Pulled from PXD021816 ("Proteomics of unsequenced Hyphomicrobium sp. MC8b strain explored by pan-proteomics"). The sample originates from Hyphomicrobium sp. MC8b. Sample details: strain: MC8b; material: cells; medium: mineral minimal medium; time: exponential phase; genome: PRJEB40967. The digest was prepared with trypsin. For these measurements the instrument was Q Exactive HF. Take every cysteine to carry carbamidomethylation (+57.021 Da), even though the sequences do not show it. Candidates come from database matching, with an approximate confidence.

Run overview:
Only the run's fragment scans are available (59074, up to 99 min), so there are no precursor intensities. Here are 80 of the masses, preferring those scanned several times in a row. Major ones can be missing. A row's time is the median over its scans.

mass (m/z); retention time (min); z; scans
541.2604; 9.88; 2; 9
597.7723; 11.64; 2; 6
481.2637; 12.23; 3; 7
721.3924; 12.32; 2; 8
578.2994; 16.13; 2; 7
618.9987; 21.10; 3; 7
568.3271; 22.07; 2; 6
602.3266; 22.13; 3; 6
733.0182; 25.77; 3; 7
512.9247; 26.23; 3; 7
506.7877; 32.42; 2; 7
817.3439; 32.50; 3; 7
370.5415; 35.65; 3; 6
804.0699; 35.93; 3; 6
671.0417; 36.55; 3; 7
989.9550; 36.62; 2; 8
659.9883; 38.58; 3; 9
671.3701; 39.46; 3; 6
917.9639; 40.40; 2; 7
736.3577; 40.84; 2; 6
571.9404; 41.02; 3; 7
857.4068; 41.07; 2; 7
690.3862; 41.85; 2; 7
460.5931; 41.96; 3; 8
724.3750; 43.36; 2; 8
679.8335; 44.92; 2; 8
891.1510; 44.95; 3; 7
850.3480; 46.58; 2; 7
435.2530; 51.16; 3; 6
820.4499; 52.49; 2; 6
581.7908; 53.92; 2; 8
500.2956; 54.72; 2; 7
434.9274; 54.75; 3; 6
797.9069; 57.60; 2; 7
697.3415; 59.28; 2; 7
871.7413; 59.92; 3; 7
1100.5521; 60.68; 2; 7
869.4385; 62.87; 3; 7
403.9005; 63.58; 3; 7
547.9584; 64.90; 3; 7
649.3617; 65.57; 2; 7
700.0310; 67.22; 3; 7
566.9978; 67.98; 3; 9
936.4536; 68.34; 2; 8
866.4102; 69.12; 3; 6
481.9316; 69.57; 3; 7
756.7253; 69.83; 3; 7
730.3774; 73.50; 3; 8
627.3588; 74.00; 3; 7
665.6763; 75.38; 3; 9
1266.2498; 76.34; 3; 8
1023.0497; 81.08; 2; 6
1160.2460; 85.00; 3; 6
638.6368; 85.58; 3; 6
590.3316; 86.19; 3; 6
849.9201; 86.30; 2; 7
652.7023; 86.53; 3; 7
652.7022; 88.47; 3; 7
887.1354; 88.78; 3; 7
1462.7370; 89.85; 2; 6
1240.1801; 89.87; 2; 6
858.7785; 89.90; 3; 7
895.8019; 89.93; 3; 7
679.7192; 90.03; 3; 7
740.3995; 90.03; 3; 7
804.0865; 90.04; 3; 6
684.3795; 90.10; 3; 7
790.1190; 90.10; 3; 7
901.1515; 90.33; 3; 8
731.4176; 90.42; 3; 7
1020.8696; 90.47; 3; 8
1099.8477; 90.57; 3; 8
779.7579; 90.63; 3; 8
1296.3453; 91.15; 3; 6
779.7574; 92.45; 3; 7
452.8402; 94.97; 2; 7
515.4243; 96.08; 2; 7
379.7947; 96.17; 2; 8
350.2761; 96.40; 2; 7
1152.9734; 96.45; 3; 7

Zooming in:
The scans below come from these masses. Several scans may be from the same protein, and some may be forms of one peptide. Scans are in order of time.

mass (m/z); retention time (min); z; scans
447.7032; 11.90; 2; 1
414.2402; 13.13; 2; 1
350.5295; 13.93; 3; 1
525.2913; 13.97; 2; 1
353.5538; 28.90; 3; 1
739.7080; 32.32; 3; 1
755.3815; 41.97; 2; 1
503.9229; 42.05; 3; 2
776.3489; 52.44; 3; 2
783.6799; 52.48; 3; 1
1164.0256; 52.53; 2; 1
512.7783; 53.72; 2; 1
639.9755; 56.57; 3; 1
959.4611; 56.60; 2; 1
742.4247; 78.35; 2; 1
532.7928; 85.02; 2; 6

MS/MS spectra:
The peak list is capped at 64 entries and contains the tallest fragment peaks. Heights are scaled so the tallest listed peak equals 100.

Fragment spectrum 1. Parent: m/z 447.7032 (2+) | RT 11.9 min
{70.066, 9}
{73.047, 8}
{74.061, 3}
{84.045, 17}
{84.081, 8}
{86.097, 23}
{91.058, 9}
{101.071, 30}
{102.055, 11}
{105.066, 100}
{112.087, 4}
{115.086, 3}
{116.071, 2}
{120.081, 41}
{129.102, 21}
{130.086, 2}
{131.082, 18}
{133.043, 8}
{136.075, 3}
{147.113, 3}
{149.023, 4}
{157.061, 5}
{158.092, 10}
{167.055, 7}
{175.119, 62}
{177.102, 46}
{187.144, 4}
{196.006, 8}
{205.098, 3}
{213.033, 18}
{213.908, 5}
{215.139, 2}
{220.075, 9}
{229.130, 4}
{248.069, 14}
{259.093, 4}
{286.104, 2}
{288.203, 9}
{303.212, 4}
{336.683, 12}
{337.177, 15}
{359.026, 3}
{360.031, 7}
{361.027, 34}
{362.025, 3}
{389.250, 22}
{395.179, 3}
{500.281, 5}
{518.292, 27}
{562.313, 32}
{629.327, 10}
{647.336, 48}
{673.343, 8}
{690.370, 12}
Call: SCEETLR
Assignment confidence: firm
Fragment matches:
74.06 → T immonium
84.05 → E-H2O immonium
86.10 → L/I immonium
102.06 → E immonium
112.09 → R-NH3 immonium
133.04 → C(cam) immonium
158.09 → y1-NH3
175.12 → y1
220.08 → a2
248.07 → b2
288.20 → y2
389.25 → y3
395.18 → y6-H2O^2
500.28 → y4-H2O
518.29 → y4
629.33 → y5-H2O
647.34 → y5

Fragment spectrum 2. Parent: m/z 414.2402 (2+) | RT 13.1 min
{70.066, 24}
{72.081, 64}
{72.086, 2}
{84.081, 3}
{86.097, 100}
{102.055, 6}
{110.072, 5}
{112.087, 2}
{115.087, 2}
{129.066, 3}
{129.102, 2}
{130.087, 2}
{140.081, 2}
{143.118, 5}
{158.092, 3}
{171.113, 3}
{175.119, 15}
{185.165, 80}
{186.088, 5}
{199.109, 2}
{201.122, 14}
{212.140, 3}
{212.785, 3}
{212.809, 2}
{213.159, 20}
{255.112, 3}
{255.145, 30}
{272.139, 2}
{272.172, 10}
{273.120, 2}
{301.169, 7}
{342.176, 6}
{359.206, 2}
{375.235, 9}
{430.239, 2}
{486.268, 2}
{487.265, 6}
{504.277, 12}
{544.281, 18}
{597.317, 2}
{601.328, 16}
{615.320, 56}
Call: LVAGGASPR
Assignment confidence: firm
Fragment matches:
70.07 → P immonium
72.08 → V immonium
86.10 → L/I immonium
112.09 → R-NH3 immonium
129.07 → AG internal
143.12 → VA-CO internal
158.09 → y1-NH3
171.11 → VA internal
175.12 → y1
185.17 → a2
186.09 → AGG internal
213.16 → b2
255.15 → y2-NH3
272.17 → y2
273.12 → GGAS internal
342.18 → y3-NH3
359.21 → y3
430.24 → y4
487.27 → y5
544.28 → y6
597.32 → y7-H2O
615.32 → y7

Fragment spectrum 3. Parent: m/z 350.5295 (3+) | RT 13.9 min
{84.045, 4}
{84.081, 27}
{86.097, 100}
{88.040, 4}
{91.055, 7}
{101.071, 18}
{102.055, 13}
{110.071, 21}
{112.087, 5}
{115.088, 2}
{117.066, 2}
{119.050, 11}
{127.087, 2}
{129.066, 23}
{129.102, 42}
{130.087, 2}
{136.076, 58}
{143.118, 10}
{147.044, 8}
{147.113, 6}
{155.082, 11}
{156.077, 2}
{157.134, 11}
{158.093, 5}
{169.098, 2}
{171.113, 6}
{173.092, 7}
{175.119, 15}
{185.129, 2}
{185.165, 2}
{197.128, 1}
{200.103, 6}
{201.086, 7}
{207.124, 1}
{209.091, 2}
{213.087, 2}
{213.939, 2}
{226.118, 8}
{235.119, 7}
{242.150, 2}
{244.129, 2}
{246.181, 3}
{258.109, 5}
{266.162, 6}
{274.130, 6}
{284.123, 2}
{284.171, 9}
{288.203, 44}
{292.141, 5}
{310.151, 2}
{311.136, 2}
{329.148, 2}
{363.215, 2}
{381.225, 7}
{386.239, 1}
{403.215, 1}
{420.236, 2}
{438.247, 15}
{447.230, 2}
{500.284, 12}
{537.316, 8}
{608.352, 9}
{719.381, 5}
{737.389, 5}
Call: IAGAEAVGPHK
Assignment confidence: firm
Fragment matches:
84.05 → E-H2O immonium
84.08 → K-NH3 immonium
86.10 → L/I immonium
102.06 → E immonium
110.07 → H immonium
129.10 → y1-H2O
130.09 → y1-NH3
147.11 → y1
157.13 → a2
185.13 → b2
200.10 → AGA internal
242.15 → b3
258.11 → GAE internal
266.16 → y2-H2O
284.17 → y2
292.14 → GPH internal
329.15 → AGAE internal
363.22 → y3-H2O
381.23 → y3
420.24 → y4-H2O
438.25 → y4
537.32 → y5
608.35 → y6
719.38 → y7-H2O
737.39 → y7

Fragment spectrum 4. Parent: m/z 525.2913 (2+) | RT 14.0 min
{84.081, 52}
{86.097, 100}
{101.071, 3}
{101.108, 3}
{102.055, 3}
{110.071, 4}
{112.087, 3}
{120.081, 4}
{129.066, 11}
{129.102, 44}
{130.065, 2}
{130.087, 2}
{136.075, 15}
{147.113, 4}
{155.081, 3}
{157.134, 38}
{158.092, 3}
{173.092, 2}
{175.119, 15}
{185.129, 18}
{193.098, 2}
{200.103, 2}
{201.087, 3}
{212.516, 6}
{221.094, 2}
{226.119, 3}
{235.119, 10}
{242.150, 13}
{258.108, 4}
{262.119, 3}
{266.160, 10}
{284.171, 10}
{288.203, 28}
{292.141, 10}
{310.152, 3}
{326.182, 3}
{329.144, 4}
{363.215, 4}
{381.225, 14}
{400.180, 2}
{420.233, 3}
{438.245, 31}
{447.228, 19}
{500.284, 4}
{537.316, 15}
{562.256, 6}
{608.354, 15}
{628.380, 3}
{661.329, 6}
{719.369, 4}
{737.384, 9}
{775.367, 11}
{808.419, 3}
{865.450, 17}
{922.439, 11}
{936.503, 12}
Same neutral mass as scan 3, in a different charge state and at about the same time. Recurring here: that scan's b3, y1, y2, y3, y4, y5, y6 and y7.
Call: IAGAEAVGPHK
Assignment confidence: firm
Fragment matches:
84.08 → K-NH3 immonium
86.10 → L/I immonium
101.07 → AG-CO internal
101.11 → K immonium
102.06 → E immonium
110.07 → H immonium
129.07 → AG internal
129.10 → y1-H2O
130.09 → y1-NH3
147.11 → y1
155.08 → GP internal
157.13 → a2
173.09 → AE-CO internal
185.13 → b2
200.10 → AGA internal
201.09 → AE internal
235.12 → PH internal
242.15 → b3
258.11 → GAE internal
266.16 → y2-H2O
284.17 → y2
292.14 → GPH internal
329.14 → AGAE internal
363.22 → y3-H2O
381.23 → y3
420.23 → y4-H2O
438.25 → y4
537.32 → y5
608.35 → y6
737.38 → y7
808.42 → y8
865.45 → y9
936.50 → y10

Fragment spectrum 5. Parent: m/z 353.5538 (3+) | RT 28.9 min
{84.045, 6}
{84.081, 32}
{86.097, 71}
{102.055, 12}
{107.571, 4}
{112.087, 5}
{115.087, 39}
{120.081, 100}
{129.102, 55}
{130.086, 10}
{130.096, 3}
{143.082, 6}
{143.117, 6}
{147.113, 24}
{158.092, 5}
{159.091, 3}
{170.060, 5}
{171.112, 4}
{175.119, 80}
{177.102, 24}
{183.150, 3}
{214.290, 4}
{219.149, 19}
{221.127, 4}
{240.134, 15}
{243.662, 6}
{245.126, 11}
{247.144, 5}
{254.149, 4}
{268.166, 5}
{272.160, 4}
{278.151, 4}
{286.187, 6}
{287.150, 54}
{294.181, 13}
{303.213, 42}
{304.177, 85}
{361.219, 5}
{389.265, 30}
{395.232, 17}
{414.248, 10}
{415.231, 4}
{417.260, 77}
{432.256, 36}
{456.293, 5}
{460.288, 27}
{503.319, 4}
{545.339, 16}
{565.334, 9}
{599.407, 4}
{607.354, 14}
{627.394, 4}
Call: FRIPLEKR
Assignment confidence: firm
Fragment matches:
84.05 → E-H2O immonium
84.08 → K-NH3 immonium
86.10 → L/I immonium
102.06 → E immonium
112.09 → R-NH3 immonium
120.08 → F immonium
158.09 → y1-NH3
175.12 → y1
286.19 → y2-NH3
287.15 → b2-NH3
303.21 → y2
304.18 → b2
389.27 → a3
414.25 → y3-H2O
415.23 → y3-NH3
417.26 → b3
432.26 → y3
456.29 → y7^2
545.34 → y4
627.39 → b5

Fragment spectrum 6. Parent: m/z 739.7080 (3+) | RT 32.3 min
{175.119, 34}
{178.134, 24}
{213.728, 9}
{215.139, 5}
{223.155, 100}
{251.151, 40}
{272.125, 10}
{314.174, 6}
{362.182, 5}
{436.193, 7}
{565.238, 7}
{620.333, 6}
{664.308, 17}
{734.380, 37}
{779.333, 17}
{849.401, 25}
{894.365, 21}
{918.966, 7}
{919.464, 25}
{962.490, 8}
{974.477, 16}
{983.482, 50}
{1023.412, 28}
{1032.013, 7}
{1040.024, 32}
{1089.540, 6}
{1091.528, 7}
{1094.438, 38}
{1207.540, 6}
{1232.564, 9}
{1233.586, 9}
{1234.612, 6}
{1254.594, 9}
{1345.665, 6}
Call: HIEGNRFSIAEIDNSKTER as its M+1 isotope
Assignment confidence: firm
Fragment matches:
175.12 → y1
223.16 → a2
251.15 → b2
362.18 → b3-H2O
620.33 → y5
734.38 → y6
849.40 → y7
918.97 → y16^2
919.46 → y16^2 M+1
962.49 → y8
974.48 → y17-H2O^2
983.48 → y17^2
1040.02 → y18^2
1091.53 → y9
1345.67 → y12-NH3

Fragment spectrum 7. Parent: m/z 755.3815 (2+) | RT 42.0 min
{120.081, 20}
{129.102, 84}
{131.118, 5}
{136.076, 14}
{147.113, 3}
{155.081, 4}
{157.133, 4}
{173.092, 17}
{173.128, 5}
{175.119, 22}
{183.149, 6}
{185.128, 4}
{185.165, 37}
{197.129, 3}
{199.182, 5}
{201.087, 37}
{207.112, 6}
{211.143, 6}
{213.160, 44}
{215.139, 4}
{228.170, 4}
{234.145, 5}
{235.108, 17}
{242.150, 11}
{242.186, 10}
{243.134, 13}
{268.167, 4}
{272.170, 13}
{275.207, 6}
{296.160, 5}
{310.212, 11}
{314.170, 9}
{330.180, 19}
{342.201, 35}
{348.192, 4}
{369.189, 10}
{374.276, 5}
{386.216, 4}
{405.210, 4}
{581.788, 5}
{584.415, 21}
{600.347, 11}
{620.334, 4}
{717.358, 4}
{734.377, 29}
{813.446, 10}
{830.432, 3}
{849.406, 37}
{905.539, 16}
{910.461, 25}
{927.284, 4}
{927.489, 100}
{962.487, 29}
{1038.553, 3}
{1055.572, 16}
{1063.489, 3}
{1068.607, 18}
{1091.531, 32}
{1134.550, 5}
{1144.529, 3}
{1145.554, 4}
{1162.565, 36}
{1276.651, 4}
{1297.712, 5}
Call: FSIAEIDNSKTER
Assignment confidence: firm
Fragment matches:
120.08 → F immonium
175.12 → y1
207.11 → a2
235.11 → b2
296.16 → IAE-H2O internal
314.17 → IAE internal
330.18 → b3-H2O
348.19 → b3
405.21 → y3
581.79 → y10^2
620.33 → y5
717.36 → y6-NH3
734.38 → y6
849.41 → y7
962.49 → y8
1091.53 → y9
1145.55 → y10-NH3
1162.57 → y10

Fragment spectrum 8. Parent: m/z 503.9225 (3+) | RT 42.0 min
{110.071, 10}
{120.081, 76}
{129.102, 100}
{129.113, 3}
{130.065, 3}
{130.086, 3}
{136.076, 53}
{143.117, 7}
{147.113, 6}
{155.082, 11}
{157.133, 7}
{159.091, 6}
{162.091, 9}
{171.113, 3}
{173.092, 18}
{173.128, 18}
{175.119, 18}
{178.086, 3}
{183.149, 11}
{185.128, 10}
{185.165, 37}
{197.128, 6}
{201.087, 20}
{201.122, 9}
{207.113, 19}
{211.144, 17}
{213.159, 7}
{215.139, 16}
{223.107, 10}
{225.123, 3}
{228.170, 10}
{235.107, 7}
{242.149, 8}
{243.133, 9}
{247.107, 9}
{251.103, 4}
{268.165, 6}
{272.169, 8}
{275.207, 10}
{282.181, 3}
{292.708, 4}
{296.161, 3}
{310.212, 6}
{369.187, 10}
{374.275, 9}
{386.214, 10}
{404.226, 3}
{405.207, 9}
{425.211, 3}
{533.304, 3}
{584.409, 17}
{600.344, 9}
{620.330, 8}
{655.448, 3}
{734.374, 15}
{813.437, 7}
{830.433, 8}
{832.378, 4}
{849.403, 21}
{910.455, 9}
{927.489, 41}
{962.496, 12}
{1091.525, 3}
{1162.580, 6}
The same neutral mass as scan 7, in a different charge state and at about the same time. Recurring here: scan 7's y1, y3, y5, y6, y7, y8, y9 and y10.
Call: FSIAEIDNSKTER
Assignment confidence: firm
Fragment matches:
120.08 → F immonium
129.11 → R immonium
175.12 → y1
207.11 → a2
235.11 → b2
405.21 → y3
425.21 → y7^2
533.30 → y4
620.33 → y5
734.37 → y6
832.38 → y7-NH3
849.40 → y7
962.50 → y8
1091.53 → y9
1162.58 → y10

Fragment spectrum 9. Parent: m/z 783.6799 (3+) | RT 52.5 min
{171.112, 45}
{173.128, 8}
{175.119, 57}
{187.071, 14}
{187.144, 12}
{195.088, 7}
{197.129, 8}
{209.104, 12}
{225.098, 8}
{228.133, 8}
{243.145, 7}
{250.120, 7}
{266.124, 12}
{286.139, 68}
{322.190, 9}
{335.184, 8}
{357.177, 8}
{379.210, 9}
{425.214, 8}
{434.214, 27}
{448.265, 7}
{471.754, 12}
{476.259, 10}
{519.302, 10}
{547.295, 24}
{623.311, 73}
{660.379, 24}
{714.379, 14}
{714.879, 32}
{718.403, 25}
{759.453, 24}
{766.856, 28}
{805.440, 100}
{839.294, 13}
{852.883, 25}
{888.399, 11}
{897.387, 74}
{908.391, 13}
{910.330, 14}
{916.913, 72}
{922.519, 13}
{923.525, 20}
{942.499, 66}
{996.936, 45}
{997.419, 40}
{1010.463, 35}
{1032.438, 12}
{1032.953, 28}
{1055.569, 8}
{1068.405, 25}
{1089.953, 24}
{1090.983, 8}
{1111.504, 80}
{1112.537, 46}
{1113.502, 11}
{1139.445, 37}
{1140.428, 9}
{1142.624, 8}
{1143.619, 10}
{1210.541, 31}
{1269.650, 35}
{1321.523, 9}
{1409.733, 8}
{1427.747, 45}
Call: VADACGAGDAAASVTINCPTSYR with a sodium ion in place of a proton (+21.982 Da) (unlocalised)
Assignment confidence: good
Fragment matches:
171.11 → b2
175.12 → y1
187.07 → AD internal
228.13 → IN internal
286.14 → b3
357.18 → b4
425.21 → y3
623.31 → y5
839.29 → b9
852.88 → y16^2
888.40 → y17^2
897.39 → y7
908.39 → y18-NH3^2
910.33 → b10
916.91 → y18^2
996.94 → y19^2
1010.46 → y8
1032.44 → y20^2
1089.95 → y21^2
1111.50 → y9
1139.45 → b13
1321.52 → b15-H2O

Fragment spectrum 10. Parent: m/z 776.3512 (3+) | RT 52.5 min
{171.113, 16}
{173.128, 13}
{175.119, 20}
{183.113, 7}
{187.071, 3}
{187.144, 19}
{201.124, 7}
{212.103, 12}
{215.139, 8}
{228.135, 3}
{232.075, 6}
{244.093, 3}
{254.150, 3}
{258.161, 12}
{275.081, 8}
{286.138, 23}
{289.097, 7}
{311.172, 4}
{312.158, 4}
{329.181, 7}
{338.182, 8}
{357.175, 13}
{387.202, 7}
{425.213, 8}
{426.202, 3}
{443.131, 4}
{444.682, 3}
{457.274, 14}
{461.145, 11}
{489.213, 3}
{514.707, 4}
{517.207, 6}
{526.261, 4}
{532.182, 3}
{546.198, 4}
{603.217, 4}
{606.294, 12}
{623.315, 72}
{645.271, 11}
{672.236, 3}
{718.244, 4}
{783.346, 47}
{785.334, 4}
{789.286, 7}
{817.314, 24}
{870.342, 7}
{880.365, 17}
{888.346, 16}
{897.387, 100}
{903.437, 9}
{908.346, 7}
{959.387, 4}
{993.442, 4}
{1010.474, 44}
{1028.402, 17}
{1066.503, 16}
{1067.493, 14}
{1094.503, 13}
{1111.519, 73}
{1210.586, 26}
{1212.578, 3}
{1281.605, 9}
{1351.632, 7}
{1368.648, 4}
Relative to scan 9, the neutral mass is about 21.99 Da lighter. The peaks in common include that scan's b3, b4, y1, y3, y5, y7, y8 and y9. Shifted by that mass: that scan's b9 to 817.31, b10 to 888.35.
Call: VADACGAGDAAASVTINCPTSYR
Assignment confidence: firm
Fragment matches:
171.11 → b2
173.13 → VT-CO internal
175.12 → y1
183.11 → VT-H2O internal
187.07 → AD internal
187.14 → TI-CO internal
201.12 → VT internal
215.14 → TI internal
228.14 → IN internal
232.08 → AC internal
244.09 → AGD internal
275.08 → NC internal
286.14 → b3
289.10 → ACG internal
312.16 → y5^2
329.18 → a4
338.18 → y2
357.18 → b4
425.21 → y3
489.21 → a5
517.21 → b5
526.26 → y4
623.32 → y5
645.27 → b7
783.35 → y6
817.31 → b9
870.34 → b10-H2O
880.37 → y7-NH3
888.35 → b10
897.39 → y7
959.39 → b11
993.44 → y8-NH3
1010.47 → y8
1111.52 → y9
1210.59 → y10
1351.63 → y12-NH3
1368.65 → y12

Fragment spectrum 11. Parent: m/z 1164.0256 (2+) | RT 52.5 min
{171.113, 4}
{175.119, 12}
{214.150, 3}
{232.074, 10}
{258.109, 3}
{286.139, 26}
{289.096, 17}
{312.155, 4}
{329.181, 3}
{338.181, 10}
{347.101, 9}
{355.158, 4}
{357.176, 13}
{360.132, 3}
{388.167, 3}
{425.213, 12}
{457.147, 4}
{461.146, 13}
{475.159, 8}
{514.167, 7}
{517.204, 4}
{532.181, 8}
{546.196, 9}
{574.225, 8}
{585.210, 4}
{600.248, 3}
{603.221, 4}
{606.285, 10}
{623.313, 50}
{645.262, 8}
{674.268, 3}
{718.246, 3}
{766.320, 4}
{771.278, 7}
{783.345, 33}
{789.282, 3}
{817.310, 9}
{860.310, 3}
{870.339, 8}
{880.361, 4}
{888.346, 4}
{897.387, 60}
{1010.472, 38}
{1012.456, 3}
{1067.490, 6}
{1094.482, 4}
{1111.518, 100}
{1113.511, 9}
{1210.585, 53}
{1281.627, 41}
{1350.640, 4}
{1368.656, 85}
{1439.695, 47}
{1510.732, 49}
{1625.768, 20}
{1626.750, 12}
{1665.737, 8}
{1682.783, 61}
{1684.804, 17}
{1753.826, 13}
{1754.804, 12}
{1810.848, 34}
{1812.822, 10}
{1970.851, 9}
Same neutral mass as scan 10, in a different charge state and at about the same time. Shared peaks include scan 10's y3, y5, y6, y7, y8, y9, y10 and y12.
Call: VADACGAGDAAASVTINCPTSYR
Assignment confidence: good
Fragment matches:
171.11 → b2
175.12 → y1
232.07 → AC internal
258.11 → ADA internal
286.14 → b3
289.10 → ACG internal
329.18 → a4
338.18 → y2
347.10 → DAC internal
357.18 → b4
360.13 → ACGA internal
388.17 → INC internal
425.21 → y3
517.20 → b5
574.23 → b6
606.29 → y5-NH3
623.31 → y5
645.26 → b7
766.32 → y6-NH3
783.35 → y6
817.31 → b9
870.34 → b10-H2O
880.36 → y7-NH3
888.35 → b10
897.39 → y7
1010.47 → y8
1012.46 → y20-H2O^2
1094.48 → y9-NH3
1111.52 → y9
1210.59 → y10
1350.64 → y12-H2O
1368.66 → y12
1439.70 → y13
1510.73 → y14
1625.77 → y15
1665.74 → y16-NH3
1682.78 → y16
1753.83 → y17
1810.85 → y18
1970.85 → y19

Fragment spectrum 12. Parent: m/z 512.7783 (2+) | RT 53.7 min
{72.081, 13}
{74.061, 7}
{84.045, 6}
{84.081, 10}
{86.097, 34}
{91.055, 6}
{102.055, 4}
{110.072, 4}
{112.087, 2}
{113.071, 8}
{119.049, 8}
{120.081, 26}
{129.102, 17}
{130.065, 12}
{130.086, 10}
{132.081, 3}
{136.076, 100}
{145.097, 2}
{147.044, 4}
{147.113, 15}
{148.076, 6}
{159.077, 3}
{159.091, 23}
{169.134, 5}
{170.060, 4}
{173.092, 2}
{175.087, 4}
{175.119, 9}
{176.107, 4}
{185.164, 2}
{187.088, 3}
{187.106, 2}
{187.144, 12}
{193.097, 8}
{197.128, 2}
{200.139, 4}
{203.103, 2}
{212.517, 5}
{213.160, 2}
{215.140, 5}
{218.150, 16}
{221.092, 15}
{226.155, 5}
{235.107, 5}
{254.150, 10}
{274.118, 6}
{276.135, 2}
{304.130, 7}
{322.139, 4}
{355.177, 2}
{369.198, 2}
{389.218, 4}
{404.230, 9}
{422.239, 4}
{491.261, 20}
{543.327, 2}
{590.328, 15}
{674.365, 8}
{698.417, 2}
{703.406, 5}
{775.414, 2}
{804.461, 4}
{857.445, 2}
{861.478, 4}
Call: YGTLVSWAK
Assignment confidence: firm
Fragment matches:
72.08 → V immonium
74.06 → T immonium
84.08 → K-NH3 immonium
86.10 → L/I immonium
129.10 → y1-H2O
130.09 → y1-NH3
136.08 → Y immonium
147.11 → y1
159.08 → GT internal
159.09 → W immonium
185.16 → LV-CO internal
187.11 → VS internal
187.14 → TL-CO internal
193.10 → a2
197.13 → TL-H2O internal
200.14 → y2-H2O
213.16 → LV internal
215.14 → TL internal
218.15 → y2
221.09 → b2
274.12 → SW internal
304.13 → b3-H2O
322.14 → b3
404.23 → y3
422.24 → y8-H2O^2
491.26 → y4
590.33 → y5
703.41 → y6
804.46 → y7
861.48 → y8

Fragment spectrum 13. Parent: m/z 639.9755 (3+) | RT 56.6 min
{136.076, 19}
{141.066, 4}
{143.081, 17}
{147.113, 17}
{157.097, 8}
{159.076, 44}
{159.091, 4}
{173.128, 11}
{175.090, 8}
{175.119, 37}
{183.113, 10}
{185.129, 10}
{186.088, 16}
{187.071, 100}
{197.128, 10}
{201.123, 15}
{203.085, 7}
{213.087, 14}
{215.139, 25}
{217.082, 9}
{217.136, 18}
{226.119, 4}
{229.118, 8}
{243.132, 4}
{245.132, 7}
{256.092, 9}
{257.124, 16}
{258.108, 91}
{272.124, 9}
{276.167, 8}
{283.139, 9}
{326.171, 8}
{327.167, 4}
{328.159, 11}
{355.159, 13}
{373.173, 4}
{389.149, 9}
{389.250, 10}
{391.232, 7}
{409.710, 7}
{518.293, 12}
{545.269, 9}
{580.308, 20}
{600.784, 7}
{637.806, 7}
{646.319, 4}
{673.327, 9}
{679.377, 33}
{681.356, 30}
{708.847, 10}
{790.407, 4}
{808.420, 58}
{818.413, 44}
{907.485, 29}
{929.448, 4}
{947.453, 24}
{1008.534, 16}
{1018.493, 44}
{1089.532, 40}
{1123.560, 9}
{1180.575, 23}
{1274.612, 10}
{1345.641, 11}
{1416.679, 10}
Call: DAAMIAAGQAAEHYEITR
Assignment confidence: firm
Fragment matches:
136.08 → Y immonium
143.08 → AA internal
159.08 → a2
175.09 → AM-CO internal
175.12 → y1
185.13 → IA internal
186.09 → GQ internal
187.07 → b2
197.13 → IT-H2O internal
203.09 → AM internal
215.14 → IT internal
217.14 → MI-CO internal
243.13 → EI internal
245.13 → MI internal
257.12 → AGQ internal
258.11 → b3
276.17 → y2
328.16 → AAGQ internal
389.15 → b4
389.25 → y3
409.71 → y6^2
518.29 → y4
545.27 → y9^2
600.78 → y10-NH3^2
637.81 → y11^2
673.33 → y12^2
681.36 → y5
708.85 → y13^2
818.41 → y6
929.45 → y7-H2O
947.45 → y7
1018.49 → y8
1089.53 → y9
1274.61 → y11
1345.64 → y12
1416.68 → y13
Likely co-fragmented peptide: VGDTVEVYLER (2+, m/z 640.33): b2 157.10, b3 272.12, b4 373.17, y4 580.31, y5 679.38, y6 808.42, y7 907.49, y8 1008.53, y9 1123.56, y10 1180.58

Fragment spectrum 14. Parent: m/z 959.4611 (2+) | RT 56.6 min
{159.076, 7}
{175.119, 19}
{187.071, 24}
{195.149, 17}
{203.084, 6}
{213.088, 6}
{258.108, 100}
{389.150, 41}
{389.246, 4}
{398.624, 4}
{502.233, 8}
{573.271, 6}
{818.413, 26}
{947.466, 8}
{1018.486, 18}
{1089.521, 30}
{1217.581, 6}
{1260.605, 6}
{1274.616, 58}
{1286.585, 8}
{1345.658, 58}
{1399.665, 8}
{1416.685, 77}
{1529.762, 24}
The same neutral mass as scan 13, at another charge and at about the same time. Recurring here: that scan's y3, y6, y7, y8, y9, y11, y12 and y13.
Call: DAAMIAAGQAAEHYEITR
Assignment confidence: firm
Fragment matches:
159.08 → a2
175.12 → y1
187.07 → b2
203.08 → AM internal
258.11 → b3
389.15 → b4
389.25 → y3
502.23 → b5
573.27 → b6
818.41 → y6
947.47 → y7
1018.49 → y8
1089.52 → y9
1217.58 → y10
1274.62 → y11
1345.66 → y12
1399.67 → y13-NH3
1416.69 → y13
1529.76 → y14

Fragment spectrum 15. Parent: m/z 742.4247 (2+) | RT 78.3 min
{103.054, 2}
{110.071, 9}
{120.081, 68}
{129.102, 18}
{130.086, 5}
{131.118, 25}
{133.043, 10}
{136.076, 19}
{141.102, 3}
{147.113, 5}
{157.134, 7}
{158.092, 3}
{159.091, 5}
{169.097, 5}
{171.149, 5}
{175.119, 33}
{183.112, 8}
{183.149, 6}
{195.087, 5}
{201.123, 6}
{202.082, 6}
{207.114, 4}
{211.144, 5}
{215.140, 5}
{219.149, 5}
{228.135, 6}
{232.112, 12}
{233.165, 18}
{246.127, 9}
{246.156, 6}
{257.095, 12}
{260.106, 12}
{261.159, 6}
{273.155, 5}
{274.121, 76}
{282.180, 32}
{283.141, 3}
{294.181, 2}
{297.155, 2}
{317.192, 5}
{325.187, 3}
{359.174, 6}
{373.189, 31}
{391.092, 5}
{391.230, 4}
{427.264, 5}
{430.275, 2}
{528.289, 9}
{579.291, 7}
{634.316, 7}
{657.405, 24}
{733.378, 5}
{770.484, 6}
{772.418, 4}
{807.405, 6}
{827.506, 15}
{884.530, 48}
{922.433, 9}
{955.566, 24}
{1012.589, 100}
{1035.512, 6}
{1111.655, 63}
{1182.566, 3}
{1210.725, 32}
Call: ICVVGAGGIGGLLAAR
Assignment confidence: firm
Fragment matches:
133.04 → C(cam) immonium
158.09 → y1-NH3
175.12 → y1
228.14 → VGA internal
232.11 → CV-CO internal
246.13 → a2
246.16 → y2
260.11 → CV internal
274.12 → b2
317.19 → y3
359.17 → CVV internal
373.19 → b3
430.28 → y4
657.41 → y7
770.48 → y8
827.51 → y9
884.53 → y10
955.57 → y11
1012.59 → y12
1111.66 → y13
1210.73 → y14

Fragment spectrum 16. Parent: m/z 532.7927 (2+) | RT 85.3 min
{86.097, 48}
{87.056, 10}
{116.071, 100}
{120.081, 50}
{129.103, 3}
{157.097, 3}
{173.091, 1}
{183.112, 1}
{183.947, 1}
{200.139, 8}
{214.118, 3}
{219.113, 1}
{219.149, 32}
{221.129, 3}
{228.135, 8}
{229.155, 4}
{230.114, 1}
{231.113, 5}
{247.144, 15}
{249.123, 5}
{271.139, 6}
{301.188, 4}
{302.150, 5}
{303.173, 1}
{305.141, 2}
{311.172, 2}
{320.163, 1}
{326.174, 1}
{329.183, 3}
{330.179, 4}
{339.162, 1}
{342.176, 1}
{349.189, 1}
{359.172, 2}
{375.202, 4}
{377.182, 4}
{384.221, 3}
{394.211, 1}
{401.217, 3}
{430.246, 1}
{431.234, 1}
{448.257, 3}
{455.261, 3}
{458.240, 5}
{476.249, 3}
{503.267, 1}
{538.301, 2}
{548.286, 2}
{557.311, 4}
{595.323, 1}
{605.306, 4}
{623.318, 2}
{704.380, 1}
Call: FVFTAGVNLP
Assignment confidence: tentative
Fragment matches:
86.10 → L/I immonium
87.06 → N immonium
116.07 → y1
120.08 → F immonium
129.10 → GV-CO internal
157.10 → GV internal
173.09 → TA internal
200.14 → NL-CO internal
214.12 → VN internal
219.15 → a2
221.13 → FT-CO internal
228.14 → NL internal
229.16 → y2
230.11 → TAG internal
231.11 → FT-H2O internal
247.14 → b2
249.12 → FT internal
271.14 → GVN internal
302.15 → FTA-H2O internal
320.16 → FTA internal
326.17 → y3-NH3
329.18 → TAGV internal
342.18 → AGVN internal
377.18 → FTAG internal
384.22 → GVNL internal
394.21 → b3
548.29 → b5-H2O
595.32 → a6
605.31 → b6-H2O
623.32 → b6
704.38 → b7-H2O

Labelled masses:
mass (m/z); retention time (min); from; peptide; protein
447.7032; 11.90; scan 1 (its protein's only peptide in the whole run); SCEETLR; Beta/Gamma crystallin (A0A1I7MZ79) (rests on one peptide)
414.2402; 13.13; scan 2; LVAGGASPR; -
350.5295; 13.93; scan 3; IAGAEAVGPHK; 2-dehydropantoate 2-reductase (A0A1I7NU70)
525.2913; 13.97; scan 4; IAGAEAVGPHK; 2-dehydropantoate 2-reductase (A0A1I7NU70)
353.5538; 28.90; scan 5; FRIPLEKR; 2-dehydropantoate 2-reductase (A0A1I7NU70)
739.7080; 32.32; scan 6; HIEGNRFSIAEIDNSKTER as its M+1 isotope; 2-dehydropantoate 2-reductase (A0A1I7NU70)
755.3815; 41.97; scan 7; FSIAEIDNSKTER; 2-dehydropantoate 2-reductase (A0A1I7NU70)
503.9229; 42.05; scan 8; FSIAEIDNSKTER; 2-dehydropantoate 2-reductase (A0A1I7NU70)
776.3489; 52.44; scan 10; VADACGAGDAAASVTINCPTSYR; -
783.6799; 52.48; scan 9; VADACGAGDAAASVTINCPTSYR and a sodium ion in place of a proton (+21.982 Da), position not fixed by the fragments; -
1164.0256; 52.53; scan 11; VADACGAGDAAASVTINCPTSYR; -
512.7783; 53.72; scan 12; YGTLVSWAK; Uncharacterized protein (N0B4B2)
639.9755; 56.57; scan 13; DAAMIAAGQAAEHYEITR; Uncharacterized protein (N0B4B2)
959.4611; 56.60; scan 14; DAAMIAAGQAAEHYEITR; Uncharacterized protein (N0B4B2)
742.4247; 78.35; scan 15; ICVVGAGGIGGLLAAR; 2-dehydropantoate 2-reductase (A0A1I7NU70)
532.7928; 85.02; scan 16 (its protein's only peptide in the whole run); FVFTAGVNLP (uncertain); Uncharacterized protein (A0A1I7NH00), if the peptide is right (rests on one peptide)

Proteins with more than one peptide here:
- Scans 3, 4, 5, 6, 7, 8 and 15: 5 peptides of 2-dehydropantoate 2-reductase (SAMN04488557_3638, A0A1I7NU70, Hyphomicrobium facile). These scans cover residues 3-18, 159-177 and 254-272 of its 334 residues.
- Scans 12, 13 and 14: 2 peptides of Uncharacterized protein (HYPDE_33483, N0B4B2, Hyphomicrobium denitrificans). These scans cover residues 98-124 of its 162 residues.